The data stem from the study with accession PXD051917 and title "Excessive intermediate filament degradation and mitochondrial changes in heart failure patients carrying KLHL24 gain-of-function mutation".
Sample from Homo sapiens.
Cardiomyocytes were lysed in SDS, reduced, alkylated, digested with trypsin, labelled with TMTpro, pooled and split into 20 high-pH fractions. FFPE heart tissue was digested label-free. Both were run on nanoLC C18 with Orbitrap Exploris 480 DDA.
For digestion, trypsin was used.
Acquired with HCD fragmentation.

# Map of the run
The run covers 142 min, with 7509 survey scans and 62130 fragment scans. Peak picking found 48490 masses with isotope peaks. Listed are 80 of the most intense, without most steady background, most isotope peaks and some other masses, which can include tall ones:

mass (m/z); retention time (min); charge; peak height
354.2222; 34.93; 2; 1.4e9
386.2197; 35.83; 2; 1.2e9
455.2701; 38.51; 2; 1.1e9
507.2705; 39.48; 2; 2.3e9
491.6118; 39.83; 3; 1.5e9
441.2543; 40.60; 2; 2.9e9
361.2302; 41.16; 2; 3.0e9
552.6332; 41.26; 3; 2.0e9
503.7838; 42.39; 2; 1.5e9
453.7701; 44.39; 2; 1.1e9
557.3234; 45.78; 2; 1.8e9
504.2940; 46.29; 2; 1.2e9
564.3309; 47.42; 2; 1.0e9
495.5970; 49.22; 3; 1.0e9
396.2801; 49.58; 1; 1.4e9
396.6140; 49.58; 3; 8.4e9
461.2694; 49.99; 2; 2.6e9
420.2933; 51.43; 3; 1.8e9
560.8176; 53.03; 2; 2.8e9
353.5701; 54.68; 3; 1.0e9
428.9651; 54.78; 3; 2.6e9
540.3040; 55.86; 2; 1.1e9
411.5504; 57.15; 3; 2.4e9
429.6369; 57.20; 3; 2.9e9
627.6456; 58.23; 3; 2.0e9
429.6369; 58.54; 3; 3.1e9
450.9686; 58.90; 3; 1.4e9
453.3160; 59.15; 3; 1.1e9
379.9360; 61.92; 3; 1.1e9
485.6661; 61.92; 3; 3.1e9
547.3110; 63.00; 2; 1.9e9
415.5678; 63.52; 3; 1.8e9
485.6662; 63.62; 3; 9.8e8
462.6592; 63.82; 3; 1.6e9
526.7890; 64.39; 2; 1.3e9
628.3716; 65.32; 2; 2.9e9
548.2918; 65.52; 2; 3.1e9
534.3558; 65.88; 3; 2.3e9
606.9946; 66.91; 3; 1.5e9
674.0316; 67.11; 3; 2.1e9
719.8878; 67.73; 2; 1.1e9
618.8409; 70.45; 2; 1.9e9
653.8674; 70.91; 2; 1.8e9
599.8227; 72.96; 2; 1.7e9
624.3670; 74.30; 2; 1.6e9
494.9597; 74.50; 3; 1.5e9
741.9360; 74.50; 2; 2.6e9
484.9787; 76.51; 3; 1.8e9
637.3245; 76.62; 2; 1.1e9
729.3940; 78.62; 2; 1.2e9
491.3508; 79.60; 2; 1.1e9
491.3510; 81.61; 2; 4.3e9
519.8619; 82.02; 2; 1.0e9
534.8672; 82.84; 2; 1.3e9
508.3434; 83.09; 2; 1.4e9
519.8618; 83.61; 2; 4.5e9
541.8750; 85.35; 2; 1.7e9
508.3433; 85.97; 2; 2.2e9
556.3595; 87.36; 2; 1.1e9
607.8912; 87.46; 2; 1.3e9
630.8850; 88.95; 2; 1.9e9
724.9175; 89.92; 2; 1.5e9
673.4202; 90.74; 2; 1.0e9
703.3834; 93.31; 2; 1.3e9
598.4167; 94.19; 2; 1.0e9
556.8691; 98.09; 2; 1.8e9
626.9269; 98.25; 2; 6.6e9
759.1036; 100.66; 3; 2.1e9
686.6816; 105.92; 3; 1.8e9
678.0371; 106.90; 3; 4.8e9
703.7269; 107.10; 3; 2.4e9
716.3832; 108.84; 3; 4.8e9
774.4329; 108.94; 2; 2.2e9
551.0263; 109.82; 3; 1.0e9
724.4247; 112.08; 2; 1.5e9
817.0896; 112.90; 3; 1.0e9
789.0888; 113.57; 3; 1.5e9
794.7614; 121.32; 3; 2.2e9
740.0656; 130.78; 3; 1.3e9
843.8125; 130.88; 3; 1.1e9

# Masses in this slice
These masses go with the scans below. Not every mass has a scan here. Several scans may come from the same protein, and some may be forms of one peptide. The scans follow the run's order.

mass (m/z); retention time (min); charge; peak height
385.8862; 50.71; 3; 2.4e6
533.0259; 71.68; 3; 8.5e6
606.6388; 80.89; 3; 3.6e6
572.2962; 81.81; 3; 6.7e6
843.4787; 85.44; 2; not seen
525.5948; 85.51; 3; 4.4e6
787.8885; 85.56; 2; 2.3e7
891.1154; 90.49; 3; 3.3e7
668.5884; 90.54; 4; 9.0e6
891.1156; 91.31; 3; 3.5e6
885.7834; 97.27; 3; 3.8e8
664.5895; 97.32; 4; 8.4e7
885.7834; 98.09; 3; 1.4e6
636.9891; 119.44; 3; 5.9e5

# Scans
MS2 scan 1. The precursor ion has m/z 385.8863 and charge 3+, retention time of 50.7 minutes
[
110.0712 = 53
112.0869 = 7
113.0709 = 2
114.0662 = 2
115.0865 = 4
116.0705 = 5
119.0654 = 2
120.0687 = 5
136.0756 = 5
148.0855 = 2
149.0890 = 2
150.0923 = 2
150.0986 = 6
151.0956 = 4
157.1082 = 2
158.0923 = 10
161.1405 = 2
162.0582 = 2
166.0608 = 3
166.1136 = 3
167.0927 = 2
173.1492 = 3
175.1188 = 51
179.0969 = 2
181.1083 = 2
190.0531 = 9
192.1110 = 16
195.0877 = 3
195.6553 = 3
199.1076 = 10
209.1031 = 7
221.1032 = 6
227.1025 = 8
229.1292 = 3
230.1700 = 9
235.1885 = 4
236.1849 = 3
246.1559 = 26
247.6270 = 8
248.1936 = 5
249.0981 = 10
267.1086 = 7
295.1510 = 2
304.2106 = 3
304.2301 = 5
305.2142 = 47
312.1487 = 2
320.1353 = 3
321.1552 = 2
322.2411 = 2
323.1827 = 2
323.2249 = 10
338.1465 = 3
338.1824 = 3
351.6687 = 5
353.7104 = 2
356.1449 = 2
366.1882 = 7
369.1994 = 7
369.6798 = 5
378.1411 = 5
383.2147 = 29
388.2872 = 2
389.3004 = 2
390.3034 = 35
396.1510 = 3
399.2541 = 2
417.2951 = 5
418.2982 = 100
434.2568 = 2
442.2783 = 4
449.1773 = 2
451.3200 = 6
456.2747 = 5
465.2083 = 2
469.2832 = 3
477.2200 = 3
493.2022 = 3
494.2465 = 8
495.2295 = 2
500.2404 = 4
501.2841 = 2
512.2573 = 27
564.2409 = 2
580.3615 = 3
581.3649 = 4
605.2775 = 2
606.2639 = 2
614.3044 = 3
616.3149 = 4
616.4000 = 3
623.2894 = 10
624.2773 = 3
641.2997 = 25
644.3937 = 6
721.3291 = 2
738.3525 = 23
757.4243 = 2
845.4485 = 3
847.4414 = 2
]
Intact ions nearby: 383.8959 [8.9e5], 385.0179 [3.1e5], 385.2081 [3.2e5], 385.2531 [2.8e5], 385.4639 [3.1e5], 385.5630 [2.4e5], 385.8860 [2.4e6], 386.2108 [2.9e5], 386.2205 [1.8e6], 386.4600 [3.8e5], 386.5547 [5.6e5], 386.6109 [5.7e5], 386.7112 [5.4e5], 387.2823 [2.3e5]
ID: [+304.2071]-LPEEHAR
Probability correct: 0.99
What each peak is: 175.1188 -> y1 | 246.1559 -> y2 | 383.2147 -> y3 | 192.1110 -> y3^2+ | 512.2573 -> y4 | 641.2997 -> y5 | 321.1552 -> y5^2+ | 738.3525 -> y6 | 369.6798 -> y6^2+ | 418.2982 -> b1 | 644.3937 -> b3 | 157.1082 -> y1-H2O | 158.0923 -> y1-NH3 | 229.1292 -> y2-NH3 | 366.1882 -> y3-NH3 | 494.2465 -> y4-H2O | 495.2295 -> y4-NH3 | 247.6270 -> y4-H2O^2+ | 623.2894 -> y5-H2O | 624.2773 -> y5-NH3 | 312.1487 -> y5-H2O^2+ | 721.3291 -> y6-NH3 | 390.3034 -> a1 | 616.4000 -> a3 | 181.1083 -> int HA-CO | 199.1076 -> int PE-CO | 209.1031 -> int HA | 227.1025 -> int PE | 249.0981 -> int EH-H2O | 267.1086 -> int EH | 320.1353 -> int EHA-H2O | 338.1465 -> int EHA | 356.1449 -> int PEE | 378.1411 -> int EEH-H2O | 396.1510 -> int EEH | 493.2022 -> int PEEH | 564.2409 -> int PEEHA | 110.0712 -> imm. H | 112.0869 -> imm. R-NH3 | 305.2142 -> intact tag

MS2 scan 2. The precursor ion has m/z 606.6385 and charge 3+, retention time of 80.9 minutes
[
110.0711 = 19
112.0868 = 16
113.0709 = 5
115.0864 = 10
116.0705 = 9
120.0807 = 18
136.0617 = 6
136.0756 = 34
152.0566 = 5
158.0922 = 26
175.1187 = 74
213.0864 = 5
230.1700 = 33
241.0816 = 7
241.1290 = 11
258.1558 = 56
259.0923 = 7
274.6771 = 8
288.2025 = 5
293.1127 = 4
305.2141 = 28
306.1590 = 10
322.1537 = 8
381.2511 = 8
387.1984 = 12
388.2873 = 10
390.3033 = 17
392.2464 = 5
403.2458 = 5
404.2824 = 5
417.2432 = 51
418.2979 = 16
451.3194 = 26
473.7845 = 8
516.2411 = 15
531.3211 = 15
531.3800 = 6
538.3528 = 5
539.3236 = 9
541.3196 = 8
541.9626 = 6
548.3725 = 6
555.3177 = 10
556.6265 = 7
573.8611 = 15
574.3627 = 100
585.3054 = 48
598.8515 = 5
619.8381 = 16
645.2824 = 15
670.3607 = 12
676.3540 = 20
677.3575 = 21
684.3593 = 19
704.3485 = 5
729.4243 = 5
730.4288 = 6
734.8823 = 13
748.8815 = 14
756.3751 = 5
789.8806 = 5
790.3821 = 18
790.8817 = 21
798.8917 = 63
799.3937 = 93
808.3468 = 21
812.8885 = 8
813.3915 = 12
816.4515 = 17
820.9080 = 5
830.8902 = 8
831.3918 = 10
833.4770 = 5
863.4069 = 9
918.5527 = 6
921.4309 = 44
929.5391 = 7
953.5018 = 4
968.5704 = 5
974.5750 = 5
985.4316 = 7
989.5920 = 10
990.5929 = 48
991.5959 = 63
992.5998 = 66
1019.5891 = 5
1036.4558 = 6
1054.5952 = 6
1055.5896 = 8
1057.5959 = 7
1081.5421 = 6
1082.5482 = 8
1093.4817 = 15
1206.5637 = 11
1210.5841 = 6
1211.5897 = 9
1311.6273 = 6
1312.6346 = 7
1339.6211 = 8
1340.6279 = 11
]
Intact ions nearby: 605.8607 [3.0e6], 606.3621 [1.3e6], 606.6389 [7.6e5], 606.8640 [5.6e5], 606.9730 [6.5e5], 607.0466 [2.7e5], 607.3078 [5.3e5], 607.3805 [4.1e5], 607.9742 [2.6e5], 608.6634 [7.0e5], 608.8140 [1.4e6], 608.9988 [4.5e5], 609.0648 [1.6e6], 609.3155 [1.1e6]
ID: [+304.2071]-SRLGDLYEEEM[+15.9949]R
Probability correct: 0.99
What each peak is: 175.1187 -> y1 | 322.1537 -> y2 | 985.4316 -> y7 | 392.2464 -> b1 | 274.6771 -> b2^2+ | 833.4770 -> b5 | 417.2432 -> b5^2+ | 473.7845 -> b6^2+ | 555.3177 -> b7^2+ | 619.8381 -> b8^2+ | 684.3593 -> b9^2+ | 748.8815 -> b10^2+ | 158.0922 -> y1-NH3 | 258.1558 -> y2-CH4SO | 387.1984 -> y3-CH4SO | 516.2411 -> y4-CH4SO | 645.2824 -> y5-CH4SO | 808.3468 -> y6-CH4SO | 921.4309 -> y7-CH4SO | 1036.4558 -> y8-CH4SO | 1093.4817 -> y9-CH4SO | 1206.5637 -> y10-CH4SO | 531.3211 -> b2-NH3 | 816.4515 -> b5-NH3 | 929.5391 -> b6-NH3 | 813.3915 -> b11-H2O^2+ | 585.3054 -> p-CH4SO^3+ | 112.0868 -> imm. R-NH3 | 136.0756 -> imm. Y | 305.2141 -> intact tag

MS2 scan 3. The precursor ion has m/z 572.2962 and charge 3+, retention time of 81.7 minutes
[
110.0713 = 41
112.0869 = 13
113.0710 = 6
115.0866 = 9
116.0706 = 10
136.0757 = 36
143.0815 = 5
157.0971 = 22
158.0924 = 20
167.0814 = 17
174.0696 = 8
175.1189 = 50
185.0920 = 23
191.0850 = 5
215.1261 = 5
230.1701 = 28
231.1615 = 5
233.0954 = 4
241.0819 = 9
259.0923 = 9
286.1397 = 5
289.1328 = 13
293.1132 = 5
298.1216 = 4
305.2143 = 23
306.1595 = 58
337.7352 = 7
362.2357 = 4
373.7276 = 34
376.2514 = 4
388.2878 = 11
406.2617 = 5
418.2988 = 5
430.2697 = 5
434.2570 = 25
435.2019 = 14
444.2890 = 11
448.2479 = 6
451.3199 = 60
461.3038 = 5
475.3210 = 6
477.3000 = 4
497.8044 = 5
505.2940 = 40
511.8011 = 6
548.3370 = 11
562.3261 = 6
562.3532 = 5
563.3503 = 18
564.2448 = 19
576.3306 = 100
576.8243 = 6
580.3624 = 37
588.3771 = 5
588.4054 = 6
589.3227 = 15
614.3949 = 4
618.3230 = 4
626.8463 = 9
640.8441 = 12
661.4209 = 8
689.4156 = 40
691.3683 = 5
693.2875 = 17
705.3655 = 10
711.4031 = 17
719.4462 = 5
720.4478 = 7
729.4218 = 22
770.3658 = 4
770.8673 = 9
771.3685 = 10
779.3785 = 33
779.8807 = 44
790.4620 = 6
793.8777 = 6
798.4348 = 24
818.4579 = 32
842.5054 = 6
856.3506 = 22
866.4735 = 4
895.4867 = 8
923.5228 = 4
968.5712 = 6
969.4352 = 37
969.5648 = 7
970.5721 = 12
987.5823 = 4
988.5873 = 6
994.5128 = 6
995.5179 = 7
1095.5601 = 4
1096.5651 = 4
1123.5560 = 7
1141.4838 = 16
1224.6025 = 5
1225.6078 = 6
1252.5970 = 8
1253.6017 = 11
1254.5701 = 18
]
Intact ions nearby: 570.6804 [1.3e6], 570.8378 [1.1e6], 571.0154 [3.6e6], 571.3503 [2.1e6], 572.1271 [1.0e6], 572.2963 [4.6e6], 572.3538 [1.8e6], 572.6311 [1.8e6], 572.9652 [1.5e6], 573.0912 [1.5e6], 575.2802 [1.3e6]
ID: [+304.2071]-RLGDLYEEEMR
Probability correct: 0.99
What each peak is: 175.1189 -> y1 | 306.1595 -> y2 | 435.2019 -> y3 | 564.2448 -> y4 | 693.2875 -> y5 | 856.3506 -> y6 | 969.4352 -> y7 | 1141.4838 -> y9 | 1254.5701 -> y10 | 231.1615 -> b1^2+ | 373.7276 -> b4^2+ | 430.2697 -> b5^2+ | 511.8011 -> b6^2+ | 640.8441 -> b8^2+ | 705.3655 -> b9^2+ | 158.0924 -> y1-NH3 | 289.1328 -> y2-NH3 | 614.3949 -> b3-NH3 | 729.4218 -> b4-NH3 | 842.5054 -> b5-NH3 | 286.1397 -> int LGD | 112.0869 -> imm. R-NH3 | 136.0757 -> imm. Y | 305.2143 -> intact tag

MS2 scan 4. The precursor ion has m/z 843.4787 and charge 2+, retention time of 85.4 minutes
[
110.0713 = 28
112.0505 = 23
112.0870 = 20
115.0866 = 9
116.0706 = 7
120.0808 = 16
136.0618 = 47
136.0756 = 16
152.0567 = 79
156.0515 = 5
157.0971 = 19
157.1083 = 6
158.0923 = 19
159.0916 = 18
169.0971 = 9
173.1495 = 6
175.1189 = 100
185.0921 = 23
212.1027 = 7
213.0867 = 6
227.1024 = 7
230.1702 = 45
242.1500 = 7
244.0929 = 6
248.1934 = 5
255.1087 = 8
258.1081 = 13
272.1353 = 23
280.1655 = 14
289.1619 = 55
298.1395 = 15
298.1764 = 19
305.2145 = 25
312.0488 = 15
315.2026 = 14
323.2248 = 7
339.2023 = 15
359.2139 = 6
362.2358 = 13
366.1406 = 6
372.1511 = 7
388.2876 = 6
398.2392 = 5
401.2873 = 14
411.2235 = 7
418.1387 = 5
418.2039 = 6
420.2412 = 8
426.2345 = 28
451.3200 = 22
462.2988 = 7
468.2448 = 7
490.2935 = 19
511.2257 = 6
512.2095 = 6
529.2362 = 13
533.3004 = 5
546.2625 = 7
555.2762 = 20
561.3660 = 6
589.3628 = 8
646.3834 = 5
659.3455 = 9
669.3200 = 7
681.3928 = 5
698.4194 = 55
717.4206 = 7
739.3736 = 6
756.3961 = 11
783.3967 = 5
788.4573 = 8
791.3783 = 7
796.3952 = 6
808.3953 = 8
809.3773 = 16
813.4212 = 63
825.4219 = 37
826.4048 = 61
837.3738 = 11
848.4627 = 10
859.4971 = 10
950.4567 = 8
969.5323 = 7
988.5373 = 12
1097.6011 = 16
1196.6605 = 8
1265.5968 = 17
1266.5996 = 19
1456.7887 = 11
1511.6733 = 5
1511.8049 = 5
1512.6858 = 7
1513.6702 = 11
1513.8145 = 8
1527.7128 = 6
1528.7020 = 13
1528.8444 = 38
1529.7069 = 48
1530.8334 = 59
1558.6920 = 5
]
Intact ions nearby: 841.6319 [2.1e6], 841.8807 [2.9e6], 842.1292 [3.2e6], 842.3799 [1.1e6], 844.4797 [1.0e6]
ID: [+304.2071]-GQVGAAAEPAELIR
Probability correct: 0.99
What each peak is: 175.1189 -> y1 | 401.2873 -> y3 | 698.4194 -> y6 | 969.5323 -> y9 | 1097.6011 -> y11 | 1196.6605 -> y12 | 362.2358 -> b1 | 490.2935 -> b2 | 589.3628 -> b3 | 646.3834 -> b4 | 717.4206 -> b5 | 788.4573 -> b6 | 859.4971 -> b7 | 988.5373 -> b8 | 157.1083 -> y1-H2O | 158.0923 -> y1-NH3 | 681.3928 -> y6-NH3 | 462.2988 -> a2 | 561.3660 -> a3 | 112.0870 -> imm. R-NH3 | 305.2145 -> intact tag

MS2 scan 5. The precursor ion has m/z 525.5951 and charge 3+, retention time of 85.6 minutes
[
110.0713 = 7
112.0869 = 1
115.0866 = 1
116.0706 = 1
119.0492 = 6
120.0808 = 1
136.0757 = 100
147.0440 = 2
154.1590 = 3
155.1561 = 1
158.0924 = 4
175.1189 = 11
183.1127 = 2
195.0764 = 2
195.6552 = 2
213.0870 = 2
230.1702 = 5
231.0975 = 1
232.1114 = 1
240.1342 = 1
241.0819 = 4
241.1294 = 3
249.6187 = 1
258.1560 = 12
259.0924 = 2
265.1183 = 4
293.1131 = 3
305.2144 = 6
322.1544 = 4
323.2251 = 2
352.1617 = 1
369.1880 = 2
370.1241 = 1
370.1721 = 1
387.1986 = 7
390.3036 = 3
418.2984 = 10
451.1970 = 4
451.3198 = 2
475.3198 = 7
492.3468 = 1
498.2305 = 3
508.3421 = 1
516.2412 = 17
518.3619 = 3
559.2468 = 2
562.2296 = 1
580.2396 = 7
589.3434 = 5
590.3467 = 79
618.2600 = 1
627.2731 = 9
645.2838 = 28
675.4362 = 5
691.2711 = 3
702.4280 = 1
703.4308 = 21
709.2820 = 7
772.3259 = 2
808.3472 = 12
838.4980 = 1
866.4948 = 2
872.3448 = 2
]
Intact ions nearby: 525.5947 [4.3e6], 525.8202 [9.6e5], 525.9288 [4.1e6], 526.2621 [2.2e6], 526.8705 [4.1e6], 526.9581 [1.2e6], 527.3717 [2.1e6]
Compared with scan 2, the neutral mass is about 243.13 Da lighter. Recurring here: that scan's y1 and y2. Moved by the same mass: scan 2's b5 to 590.3467 (b3 here).
ID: [+304.2071]-LGDLYEEEM[+15.9949]R
Probability correct: 0.99
What each peak is: 175.1189 -> y1 | 322.1544 -> y2 | 451.1970 -> y3 | 580.2396 -> y4 | 709.2820 -> y5 | 872.3448 -> y6 | 418.2984 -> b1 | 475.3198 -> b2 | 590.3467 -> b3 | 703.4308 -> b4 | 866.4948 -> b5 | 158.0924 -> y1-NH3 | 258.1560 -> y2-CH4SO | 387.1986 -> y3-CH4SO | 516.2412 -> y4-CH4SO | 562.2296 -> y4-H2O | 645.2838 -> y5-CH4SO | 691.2711 -> y5-H2O | 808.3472 -> y6-CH4SO | 390.3036 -> a1 | 675.4362 -> a4 | 838.4980 -> a5 | 231.0975 -> int EE-CO | 241.0819 -> int EE-H2O | 259.0924 -> int EE | 265.1183 -> int YE-CO | 293.1131 -> int YE | 112.0869 -> imm. R-NH3 | 136.0757 -> imm. Y | 305.2144 -> intact tag

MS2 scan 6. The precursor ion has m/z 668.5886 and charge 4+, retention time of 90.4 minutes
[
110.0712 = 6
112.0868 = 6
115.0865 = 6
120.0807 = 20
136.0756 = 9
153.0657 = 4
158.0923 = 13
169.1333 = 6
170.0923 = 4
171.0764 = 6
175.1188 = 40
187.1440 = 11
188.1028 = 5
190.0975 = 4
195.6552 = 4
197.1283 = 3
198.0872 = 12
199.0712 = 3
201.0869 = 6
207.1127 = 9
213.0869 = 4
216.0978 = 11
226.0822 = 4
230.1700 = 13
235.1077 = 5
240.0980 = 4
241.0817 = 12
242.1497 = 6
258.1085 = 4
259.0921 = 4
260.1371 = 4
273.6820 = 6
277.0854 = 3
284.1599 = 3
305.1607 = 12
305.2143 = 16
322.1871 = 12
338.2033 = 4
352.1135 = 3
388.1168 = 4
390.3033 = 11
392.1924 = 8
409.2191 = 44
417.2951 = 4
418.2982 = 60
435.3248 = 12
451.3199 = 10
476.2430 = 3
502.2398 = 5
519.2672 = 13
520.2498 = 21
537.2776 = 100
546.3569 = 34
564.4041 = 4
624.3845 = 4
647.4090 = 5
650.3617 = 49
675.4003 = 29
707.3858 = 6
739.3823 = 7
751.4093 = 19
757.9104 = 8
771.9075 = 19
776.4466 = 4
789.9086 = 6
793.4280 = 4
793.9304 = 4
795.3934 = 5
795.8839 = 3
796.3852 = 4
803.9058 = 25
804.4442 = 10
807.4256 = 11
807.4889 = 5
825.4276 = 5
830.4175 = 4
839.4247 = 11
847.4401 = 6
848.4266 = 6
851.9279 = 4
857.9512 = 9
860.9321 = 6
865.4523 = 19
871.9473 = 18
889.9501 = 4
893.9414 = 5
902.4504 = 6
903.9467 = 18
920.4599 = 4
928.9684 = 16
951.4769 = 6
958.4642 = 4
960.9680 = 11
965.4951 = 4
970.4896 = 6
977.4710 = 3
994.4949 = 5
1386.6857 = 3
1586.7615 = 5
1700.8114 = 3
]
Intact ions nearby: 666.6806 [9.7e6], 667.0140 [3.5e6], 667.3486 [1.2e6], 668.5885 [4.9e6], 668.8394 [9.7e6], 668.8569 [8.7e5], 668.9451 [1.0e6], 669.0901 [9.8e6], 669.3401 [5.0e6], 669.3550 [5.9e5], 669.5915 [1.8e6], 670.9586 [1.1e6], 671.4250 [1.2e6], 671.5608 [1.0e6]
ID: [+304.2071]-LQEEM[+15.9949]LQREEAENTLQSFR
Probability correct: 0.99
What each peak is: 175.1188 -> y1 | 322.1871 -> y2 | 409.2191 -> y3 | 537.2776 -> y4 | 650.3617 -> y5 | 751.4093 -> y6 | 865.4523 -> y7 | 994.4949 -> y8 | 860.9321 -> y14^2+ | 418.2982 -> b1 | 546.3569 -> b2 | 675.4003 -> b3 | 804.4442 -> b4 | 951.4769 -> b5 | 739.3823 -> b9^2+ | 803.9058 -> b10^2+ | 839.4247 -> b11^2+ | 903.9467 -> b12^2+ | 960.9680 -> b13^2+ | 158.0923 -> y1-NH3 | 305.1607 -> y2-NH3 | 392.1924 -> y3-NH3 | 519.2672 -> y4-H2O | 520.2498 -> y4-NH3 | 260.1371 -> y4-H2O^2+ | 847.4401 -> y7-H2O | 848.4266 -> y7-NH3 | 977.4710 -> y8-NH3 | 795.8839 -> y13-NH3^2+ | 851.9279 -> y14-H2O^2+ | 795.3934 -> b10-NH3^2+ | 830.4175 -> b11-H2O^2+ | 390.3033 -> a1 | 647.4090 -> a3 | 776.4466 -> a4 | 188.1028 -> int NT-CO | 198.0872 -> int NT-H2O | 201.0869 -> int EA | 207.1127 -> int SF-CO | 216.0978 -> int NT | 235.1077 -> int SF | 240.0980 -> int QE-H2O | 241.0817 -> int EE-H2O | 242.1497 -> int LQ | 258.1085 -> int QE | 259.0921 -> int EE | 277.0854 -> int EM[+15.9949] | 112.0868 -> imm. R-NH3 | 120.0807 -> imm. F | 305.2143 -> intact tag | 796.3852 -> y13-NH3^2+ isotope

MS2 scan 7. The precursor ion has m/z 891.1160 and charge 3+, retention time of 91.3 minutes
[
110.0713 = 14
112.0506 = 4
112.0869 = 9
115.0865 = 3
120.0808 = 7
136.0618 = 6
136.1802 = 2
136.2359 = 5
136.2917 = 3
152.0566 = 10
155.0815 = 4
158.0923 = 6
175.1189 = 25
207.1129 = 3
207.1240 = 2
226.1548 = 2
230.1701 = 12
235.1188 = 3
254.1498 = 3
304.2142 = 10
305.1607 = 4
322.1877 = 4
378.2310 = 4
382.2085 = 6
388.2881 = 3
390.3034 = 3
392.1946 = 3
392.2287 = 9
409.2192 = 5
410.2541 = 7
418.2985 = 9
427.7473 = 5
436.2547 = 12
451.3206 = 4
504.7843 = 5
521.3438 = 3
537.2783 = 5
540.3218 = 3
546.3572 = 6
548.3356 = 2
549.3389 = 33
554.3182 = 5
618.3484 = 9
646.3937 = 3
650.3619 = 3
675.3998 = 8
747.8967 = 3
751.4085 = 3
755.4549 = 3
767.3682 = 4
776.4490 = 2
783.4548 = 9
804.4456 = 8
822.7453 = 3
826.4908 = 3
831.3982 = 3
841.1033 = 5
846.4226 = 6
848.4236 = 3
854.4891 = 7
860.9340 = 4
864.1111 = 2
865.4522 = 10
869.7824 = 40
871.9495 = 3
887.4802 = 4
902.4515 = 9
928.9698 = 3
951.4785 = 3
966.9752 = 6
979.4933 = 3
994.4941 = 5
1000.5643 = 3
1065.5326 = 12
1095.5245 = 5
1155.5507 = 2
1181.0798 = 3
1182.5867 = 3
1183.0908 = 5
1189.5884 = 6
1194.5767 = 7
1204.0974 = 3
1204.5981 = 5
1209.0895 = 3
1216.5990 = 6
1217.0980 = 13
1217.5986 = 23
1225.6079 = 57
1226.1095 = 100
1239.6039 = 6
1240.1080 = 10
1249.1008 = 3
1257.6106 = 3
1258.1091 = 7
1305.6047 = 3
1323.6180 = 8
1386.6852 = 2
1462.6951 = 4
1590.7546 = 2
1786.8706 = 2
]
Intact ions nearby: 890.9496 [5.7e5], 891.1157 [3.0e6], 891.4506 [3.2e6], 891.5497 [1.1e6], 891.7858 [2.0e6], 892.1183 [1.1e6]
Same neutral mass as scan 6, in a different charge state. The peaks in common include scan 6's y2, y3, y4, y5, y6, y7, y8 and y14^2+.
ID: [+304.2071]-LQEEM[+15.9949]LQREEAENTLQSFR
Probability correct: 0.99
What each peak is: 175.1189 -> y1 | 322.1877 -> y2 | 409.2192 -> y3 | 537.2783 -> y4 | 650.3619 -> y5 | 751.4085 -> y6 | 865.4522 -> y7 | 994.4941 -> y8 | 1065.5326 -> y9 | 1194.5767 -> y10 | 1323.6180 -> y11 | 860.9340 -> y14^2+ | 418.2985 -> b1 | 546.3572 -> b2 | 675.3998 -> b3 | 804.4456 -> b4 | 951.4785 -> b5 | 158.0923 -> y1-NH3 | 305.1607 -> y2-NH3 | 392.1946 -> y3-NH3 | 848.4236 -> y7-NH3 | 1305.6047 -> y11-H2O | 1462.6951 -> y12-NH3 | 1590.7546 -> y13-NH3 | 887.4802 -> b5-CH4SO | 1000.5643 -> b6-CH4SO | 1240.1080 -> b18-H2O^2+ | 390.3034 -> a1 | 776.4490 -> a4 | 869.7824 -> p-CH4SO^3+ | 112.0869 -> imm. R-NH3 | 120.0808 -> imm. F

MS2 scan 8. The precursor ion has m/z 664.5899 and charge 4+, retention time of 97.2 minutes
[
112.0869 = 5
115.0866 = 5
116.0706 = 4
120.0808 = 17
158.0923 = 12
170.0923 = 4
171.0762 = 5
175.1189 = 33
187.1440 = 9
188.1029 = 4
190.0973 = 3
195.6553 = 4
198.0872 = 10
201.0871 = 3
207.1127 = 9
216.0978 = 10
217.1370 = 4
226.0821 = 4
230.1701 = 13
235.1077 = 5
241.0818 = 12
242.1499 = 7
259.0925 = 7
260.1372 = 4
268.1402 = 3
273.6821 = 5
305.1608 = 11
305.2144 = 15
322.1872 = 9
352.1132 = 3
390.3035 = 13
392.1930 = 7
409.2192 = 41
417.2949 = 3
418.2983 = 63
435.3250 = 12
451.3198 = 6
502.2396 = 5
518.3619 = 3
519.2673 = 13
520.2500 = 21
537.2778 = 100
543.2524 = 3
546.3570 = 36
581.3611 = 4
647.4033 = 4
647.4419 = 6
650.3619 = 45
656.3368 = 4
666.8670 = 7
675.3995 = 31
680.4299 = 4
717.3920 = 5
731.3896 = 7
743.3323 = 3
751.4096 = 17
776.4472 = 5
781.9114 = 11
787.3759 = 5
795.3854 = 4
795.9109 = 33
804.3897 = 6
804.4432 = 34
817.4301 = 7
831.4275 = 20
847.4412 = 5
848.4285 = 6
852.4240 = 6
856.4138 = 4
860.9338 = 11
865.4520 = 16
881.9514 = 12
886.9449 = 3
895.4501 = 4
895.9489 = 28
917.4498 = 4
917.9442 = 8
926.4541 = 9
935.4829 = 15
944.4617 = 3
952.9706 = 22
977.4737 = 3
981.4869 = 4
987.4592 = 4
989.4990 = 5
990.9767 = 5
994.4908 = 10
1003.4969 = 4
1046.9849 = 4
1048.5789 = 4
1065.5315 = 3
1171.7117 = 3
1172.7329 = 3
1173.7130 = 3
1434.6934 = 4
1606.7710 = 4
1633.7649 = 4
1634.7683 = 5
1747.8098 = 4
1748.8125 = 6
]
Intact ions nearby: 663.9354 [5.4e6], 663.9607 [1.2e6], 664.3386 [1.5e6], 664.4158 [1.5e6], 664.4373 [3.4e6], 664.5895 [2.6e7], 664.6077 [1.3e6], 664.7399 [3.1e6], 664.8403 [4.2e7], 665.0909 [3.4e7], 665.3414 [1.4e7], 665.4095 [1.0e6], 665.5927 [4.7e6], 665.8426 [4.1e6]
Relative to scan 6, the neutral mass is about 15.99 Da lighter. Shared peaks include that scan's y2, y3, y4, y5, y6, y7, y8 and y14^2+. Shifted by that mass, divided by the ion's charge: that scan's b5 to 935.4829, b9^2+ to 731.3896, b10^2+ to 795.9109, b11^2+ to 831.4275, b12^2+ to 895.9489.
ID: [+304.2071]-LQEEMLQREEAENTLQSFR
Probability correct: 0.99
What each peak is: 175.1189 -> y1 | 322.1872 -> y2 | 409.2192 -> y3 | 537.2778 -> y4 | 650.3619 -> y5 | 751.4096 -> y6 | 865.4520 -> y7 | 994.4908 -> y8 | 1065.5315 -> y9 | 804.3897 -> y13^2+ | 860.9338 -> y14^2+ | 926.4541 -> y15^2+ | 990.9767 -> y16^2+ | 418.2983 -> b1 | 546.3570 -> b2 | 675.3995 -> b3 | 804.4432 -> b4 | 935.4829 -> b5 | 666.8670 -> b8^2+ | 731.3896 -> b9^2+ | 795.9109 -> b10^2+ | 831.4275 -> b11^2+ | 895.9489 -> b12^2+ | 952.9706 -> b13^2+ | 1003.4969 -> b14^2+ | 158.0923 -> y1-NH3 | 305.1608 -> y2-NH3 | 392.1930 -> y3-NH3 | 519.2673 -> y4-H2O | 520.2500 -> y4-NH3 | 260.1372 -> y4-H2O^2+ | 847.4412 -> y7-H2O | 848.4285 -> y7-NH3 | 977.4737 -> y8-NH3 | 795.3854 -> y13-H2O^2+ | 852.4240 -> y14-NH3^2+ | 917.4498 -> y15-H2O^2+ | 917.9442 -> y15-NH3^2+ | 1046.9849 -> y17-NH3^2+ | 886.9449 -> b12-H2O^2+ | 944.4617 -> b13-NH3^2+ | 390.3035 -> a1 | 518.3619 -> a2 | 647.4033 -> a3 | 776.4472 -> a4 | 188.1029 -> int NT-CO | 198.0872 -> int NT-H2O | 201.0871 -> int EA | 207.1127 -> int SF-CO | 216.0978 -> int NT | 235.1077 -> int SF | 241.0818 -> int EE-H2O | 242.1499 -> int LQ | 259.0925 -> int EE | 543.2524 -> int QREE | 112.0869 -> imm. R-NH3 | 120.0808 -> imm. F | 305.2144 -> intact tag

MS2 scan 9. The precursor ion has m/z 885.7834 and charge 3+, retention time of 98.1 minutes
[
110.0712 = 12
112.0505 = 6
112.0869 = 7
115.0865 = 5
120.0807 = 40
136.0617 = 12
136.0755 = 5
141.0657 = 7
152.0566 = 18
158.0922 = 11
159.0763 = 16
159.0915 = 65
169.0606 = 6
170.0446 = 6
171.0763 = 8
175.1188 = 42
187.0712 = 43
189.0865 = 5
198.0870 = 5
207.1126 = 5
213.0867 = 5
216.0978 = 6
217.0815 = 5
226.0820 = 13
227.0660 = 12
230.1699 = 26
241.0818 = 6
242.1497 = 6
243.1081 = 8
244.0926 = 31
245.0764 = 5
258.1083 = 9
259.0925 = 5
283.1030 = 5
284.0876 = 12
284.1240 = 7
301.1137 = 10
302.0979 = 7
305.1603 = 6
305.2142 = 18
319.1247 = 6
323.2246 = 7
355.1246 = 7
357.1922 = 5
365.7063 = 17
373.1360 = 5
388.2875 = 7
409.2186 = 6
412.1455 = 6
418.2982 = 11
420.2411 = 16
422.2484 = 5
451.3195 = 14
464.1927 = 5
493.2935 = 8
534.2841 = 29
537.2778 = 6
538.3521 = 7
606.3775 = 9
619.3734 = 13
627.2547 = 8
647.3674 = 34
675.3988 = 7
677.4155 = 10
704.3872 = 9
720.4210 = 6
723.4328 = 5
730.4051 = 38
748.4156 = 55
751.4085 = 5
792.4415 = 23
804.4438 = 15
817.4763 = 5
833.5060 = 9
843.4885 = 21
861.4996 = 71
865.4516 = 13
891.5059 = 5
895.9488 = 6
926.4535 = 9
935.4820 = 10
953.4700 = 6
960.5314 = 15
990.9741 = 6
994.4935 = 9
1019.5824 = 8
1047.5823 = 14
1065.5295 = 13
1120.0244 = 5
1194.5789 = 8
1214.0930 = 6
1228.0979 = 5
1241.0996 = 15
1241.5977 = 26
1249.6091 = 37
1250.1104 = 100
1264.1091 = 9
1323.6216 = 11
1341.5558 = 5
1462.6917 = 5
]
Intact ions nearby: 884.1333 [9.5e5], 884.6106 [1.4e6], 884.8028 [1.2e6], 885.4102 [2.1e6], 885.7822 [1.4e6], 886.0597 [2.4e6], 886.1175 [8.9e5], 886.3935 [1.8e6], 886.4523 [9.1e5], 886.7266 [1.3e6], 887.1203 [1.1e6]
Same neutral mass as scan 8, in a different charge state. Shared peaks include scan 8's y3, y4, y6, y7, y8, y9, y15^2+ and y16^2+.
ID: [+304.2071]-LQEEMLQREEAENTLQSFR
Probability correct: 0.99
What each peak is: 175.1188 -> y1 | 409.2186 -> y3 | 537.2778 -> y4 | 751.4085 -> y6 | 865.4516 -> y7 | 994.4935 -> y8 | 1065.5295 -> y9 | 1194.5789 -> y10 | 1323.6216 -> y11 | 926.4535 -> y15^2+ | 990.9741 -> y16^2+ | 418.2982 -> b1 | 675.3988 -> b3 | 804.4438 -> b4 | 935.4820 -> b5 | 895.9488 -> b12^2+ | 158.0922 -> y1-NH3 | 305.1603 -> y2-NH3 | 1462.6917 -> y12-NH3 | 112.0869 -> imm. R-NH3 | 120.0807 -> imm. F | 305.2142 -> intact tag

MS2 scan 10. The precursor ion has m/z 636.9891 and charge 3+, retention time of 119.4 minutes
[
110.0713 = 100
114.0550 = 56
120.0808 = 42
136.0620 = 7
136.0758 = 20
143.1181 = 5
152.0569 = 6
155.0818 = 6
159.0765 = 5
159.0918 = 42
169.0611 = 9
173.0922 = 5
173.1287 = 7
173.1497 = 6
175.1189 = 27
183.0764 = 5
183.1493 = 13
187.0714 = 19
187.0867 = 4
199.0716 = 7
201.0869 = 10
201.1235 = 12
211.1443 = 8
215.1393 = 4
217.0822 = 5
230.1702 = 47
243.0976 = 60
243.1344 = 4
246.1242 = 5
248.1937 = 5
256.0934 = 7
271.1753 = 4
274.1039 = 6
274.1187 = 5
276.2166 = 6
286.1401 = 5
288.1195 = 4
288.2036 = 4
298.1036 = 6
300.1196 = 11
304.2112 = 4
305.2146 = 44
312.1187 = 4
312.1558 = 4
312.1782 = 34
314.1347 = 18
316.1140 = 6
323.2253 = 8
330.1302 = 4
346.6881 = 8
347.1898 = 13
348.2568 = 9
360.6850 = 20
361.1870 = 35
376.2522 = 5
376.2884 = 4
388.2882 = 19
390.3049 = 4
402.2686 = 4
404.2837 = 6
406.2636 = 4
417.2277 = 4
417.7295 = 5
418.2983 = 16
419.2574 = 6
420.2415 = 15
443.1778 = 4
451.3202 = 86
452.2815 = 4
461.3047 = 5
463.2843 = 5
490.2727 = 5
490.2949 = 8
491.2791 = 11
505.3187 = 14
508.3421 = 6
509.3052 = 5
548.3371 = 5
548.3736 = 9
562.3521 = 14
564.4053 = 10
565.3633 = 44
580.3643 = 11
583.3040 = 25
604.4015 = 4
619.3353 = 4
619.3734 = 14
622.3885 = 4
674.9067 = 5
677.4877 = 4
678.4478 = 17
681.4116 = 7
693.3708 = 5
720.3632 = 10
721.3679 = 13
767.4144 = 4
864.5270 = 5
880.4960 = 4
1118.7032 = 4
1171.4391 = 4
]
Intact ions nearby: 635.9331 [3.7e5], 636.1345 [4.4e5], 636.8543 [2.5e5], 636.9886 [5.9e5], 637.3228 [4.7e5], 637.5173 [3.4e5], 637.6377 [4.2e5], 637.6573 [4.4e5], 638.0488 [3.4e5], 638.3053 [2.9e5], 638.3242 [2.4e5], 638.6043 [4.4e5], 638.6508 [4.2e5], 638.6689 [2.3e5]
ID: [+42.0106]-AEAEGESLESWLNK[+304.2071]
Probability correct: 0.99
What each peak is: 451.3202 -> y1 | 565.3633 -> y2 | 678.4478 -> y3 | 864.5270 -> y4 | 114.0550 -> b1 | 243.0976 -> b2 | 314.1347 -> b3 | 443.1778 -> b4 | 548.3371 -> y2-NH3 | 286.1401 -> a3 | 256.0934 -> int GES-H2O | 274.1039 -> int GES | 298.1036 -> int EGE-H2O | 312.1187 -> int EAE-H2O | 316.1140 -> int EGE | 330.1302 -> int EAE | 159.0918 -> imm. W | 305.2146 -> intact tag

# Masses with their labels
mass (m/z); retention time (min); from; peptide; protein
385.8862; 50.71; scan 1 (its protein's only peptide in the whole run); [+304.2071]-LPEEHAR; PRKCI (or a close relative) (rests on one peptide)
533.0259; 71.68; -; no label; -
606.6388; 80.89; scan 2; [+304.2071]-SRLGDLYEEEM[+15.9949]R; VIM
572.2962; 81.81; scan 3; [+304.2071]-RLGDLYEEEMR; VIM
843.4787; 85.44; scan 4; [+304.2071]-GQVGAAAEPAELIR; TTC9
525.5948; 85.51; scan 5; [+304.2071]-LGDLYEEEM[+15.9949]R; VIM
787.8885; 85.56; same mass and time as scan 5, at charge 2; [+304.2071]-LGDLYEEEM[+15.9949]R; VIM
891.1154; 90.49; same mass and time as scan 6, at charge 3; [+304.2071]-LQEEM[+15.9949]LQREEAENTLQSFR; VIM
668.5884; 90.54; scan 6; [+304.2071]-LQEEM[+15.9949]LQREEAENTLQSFR; VIM
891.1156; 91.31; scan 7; [+304.2071]-LQEEM[+15.9949]LQREEAENTLQSFR; VIM
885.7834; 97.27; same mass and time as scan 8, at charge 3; [+304.2071]-LQEEMLQREEAENTLQSFR; VIM
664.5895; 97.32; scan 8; [+304.2071]-LQEEMLQREEAENTLQSFR; VIM
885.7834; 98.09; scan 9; [+304.2071]-LQEEMLQREEAENTLQSFR; VIM
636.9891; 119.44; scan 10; [+42.0106]-AEAEGESLESWLNK[+304.2071]; GGA3

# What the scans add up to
- Scans 2, 3, 5, 6, 7, 8 and 9: 4 peptides of Vimentin (VIM, P08670). These scans cover residues 144-155 and 189-207 of its 466 residues.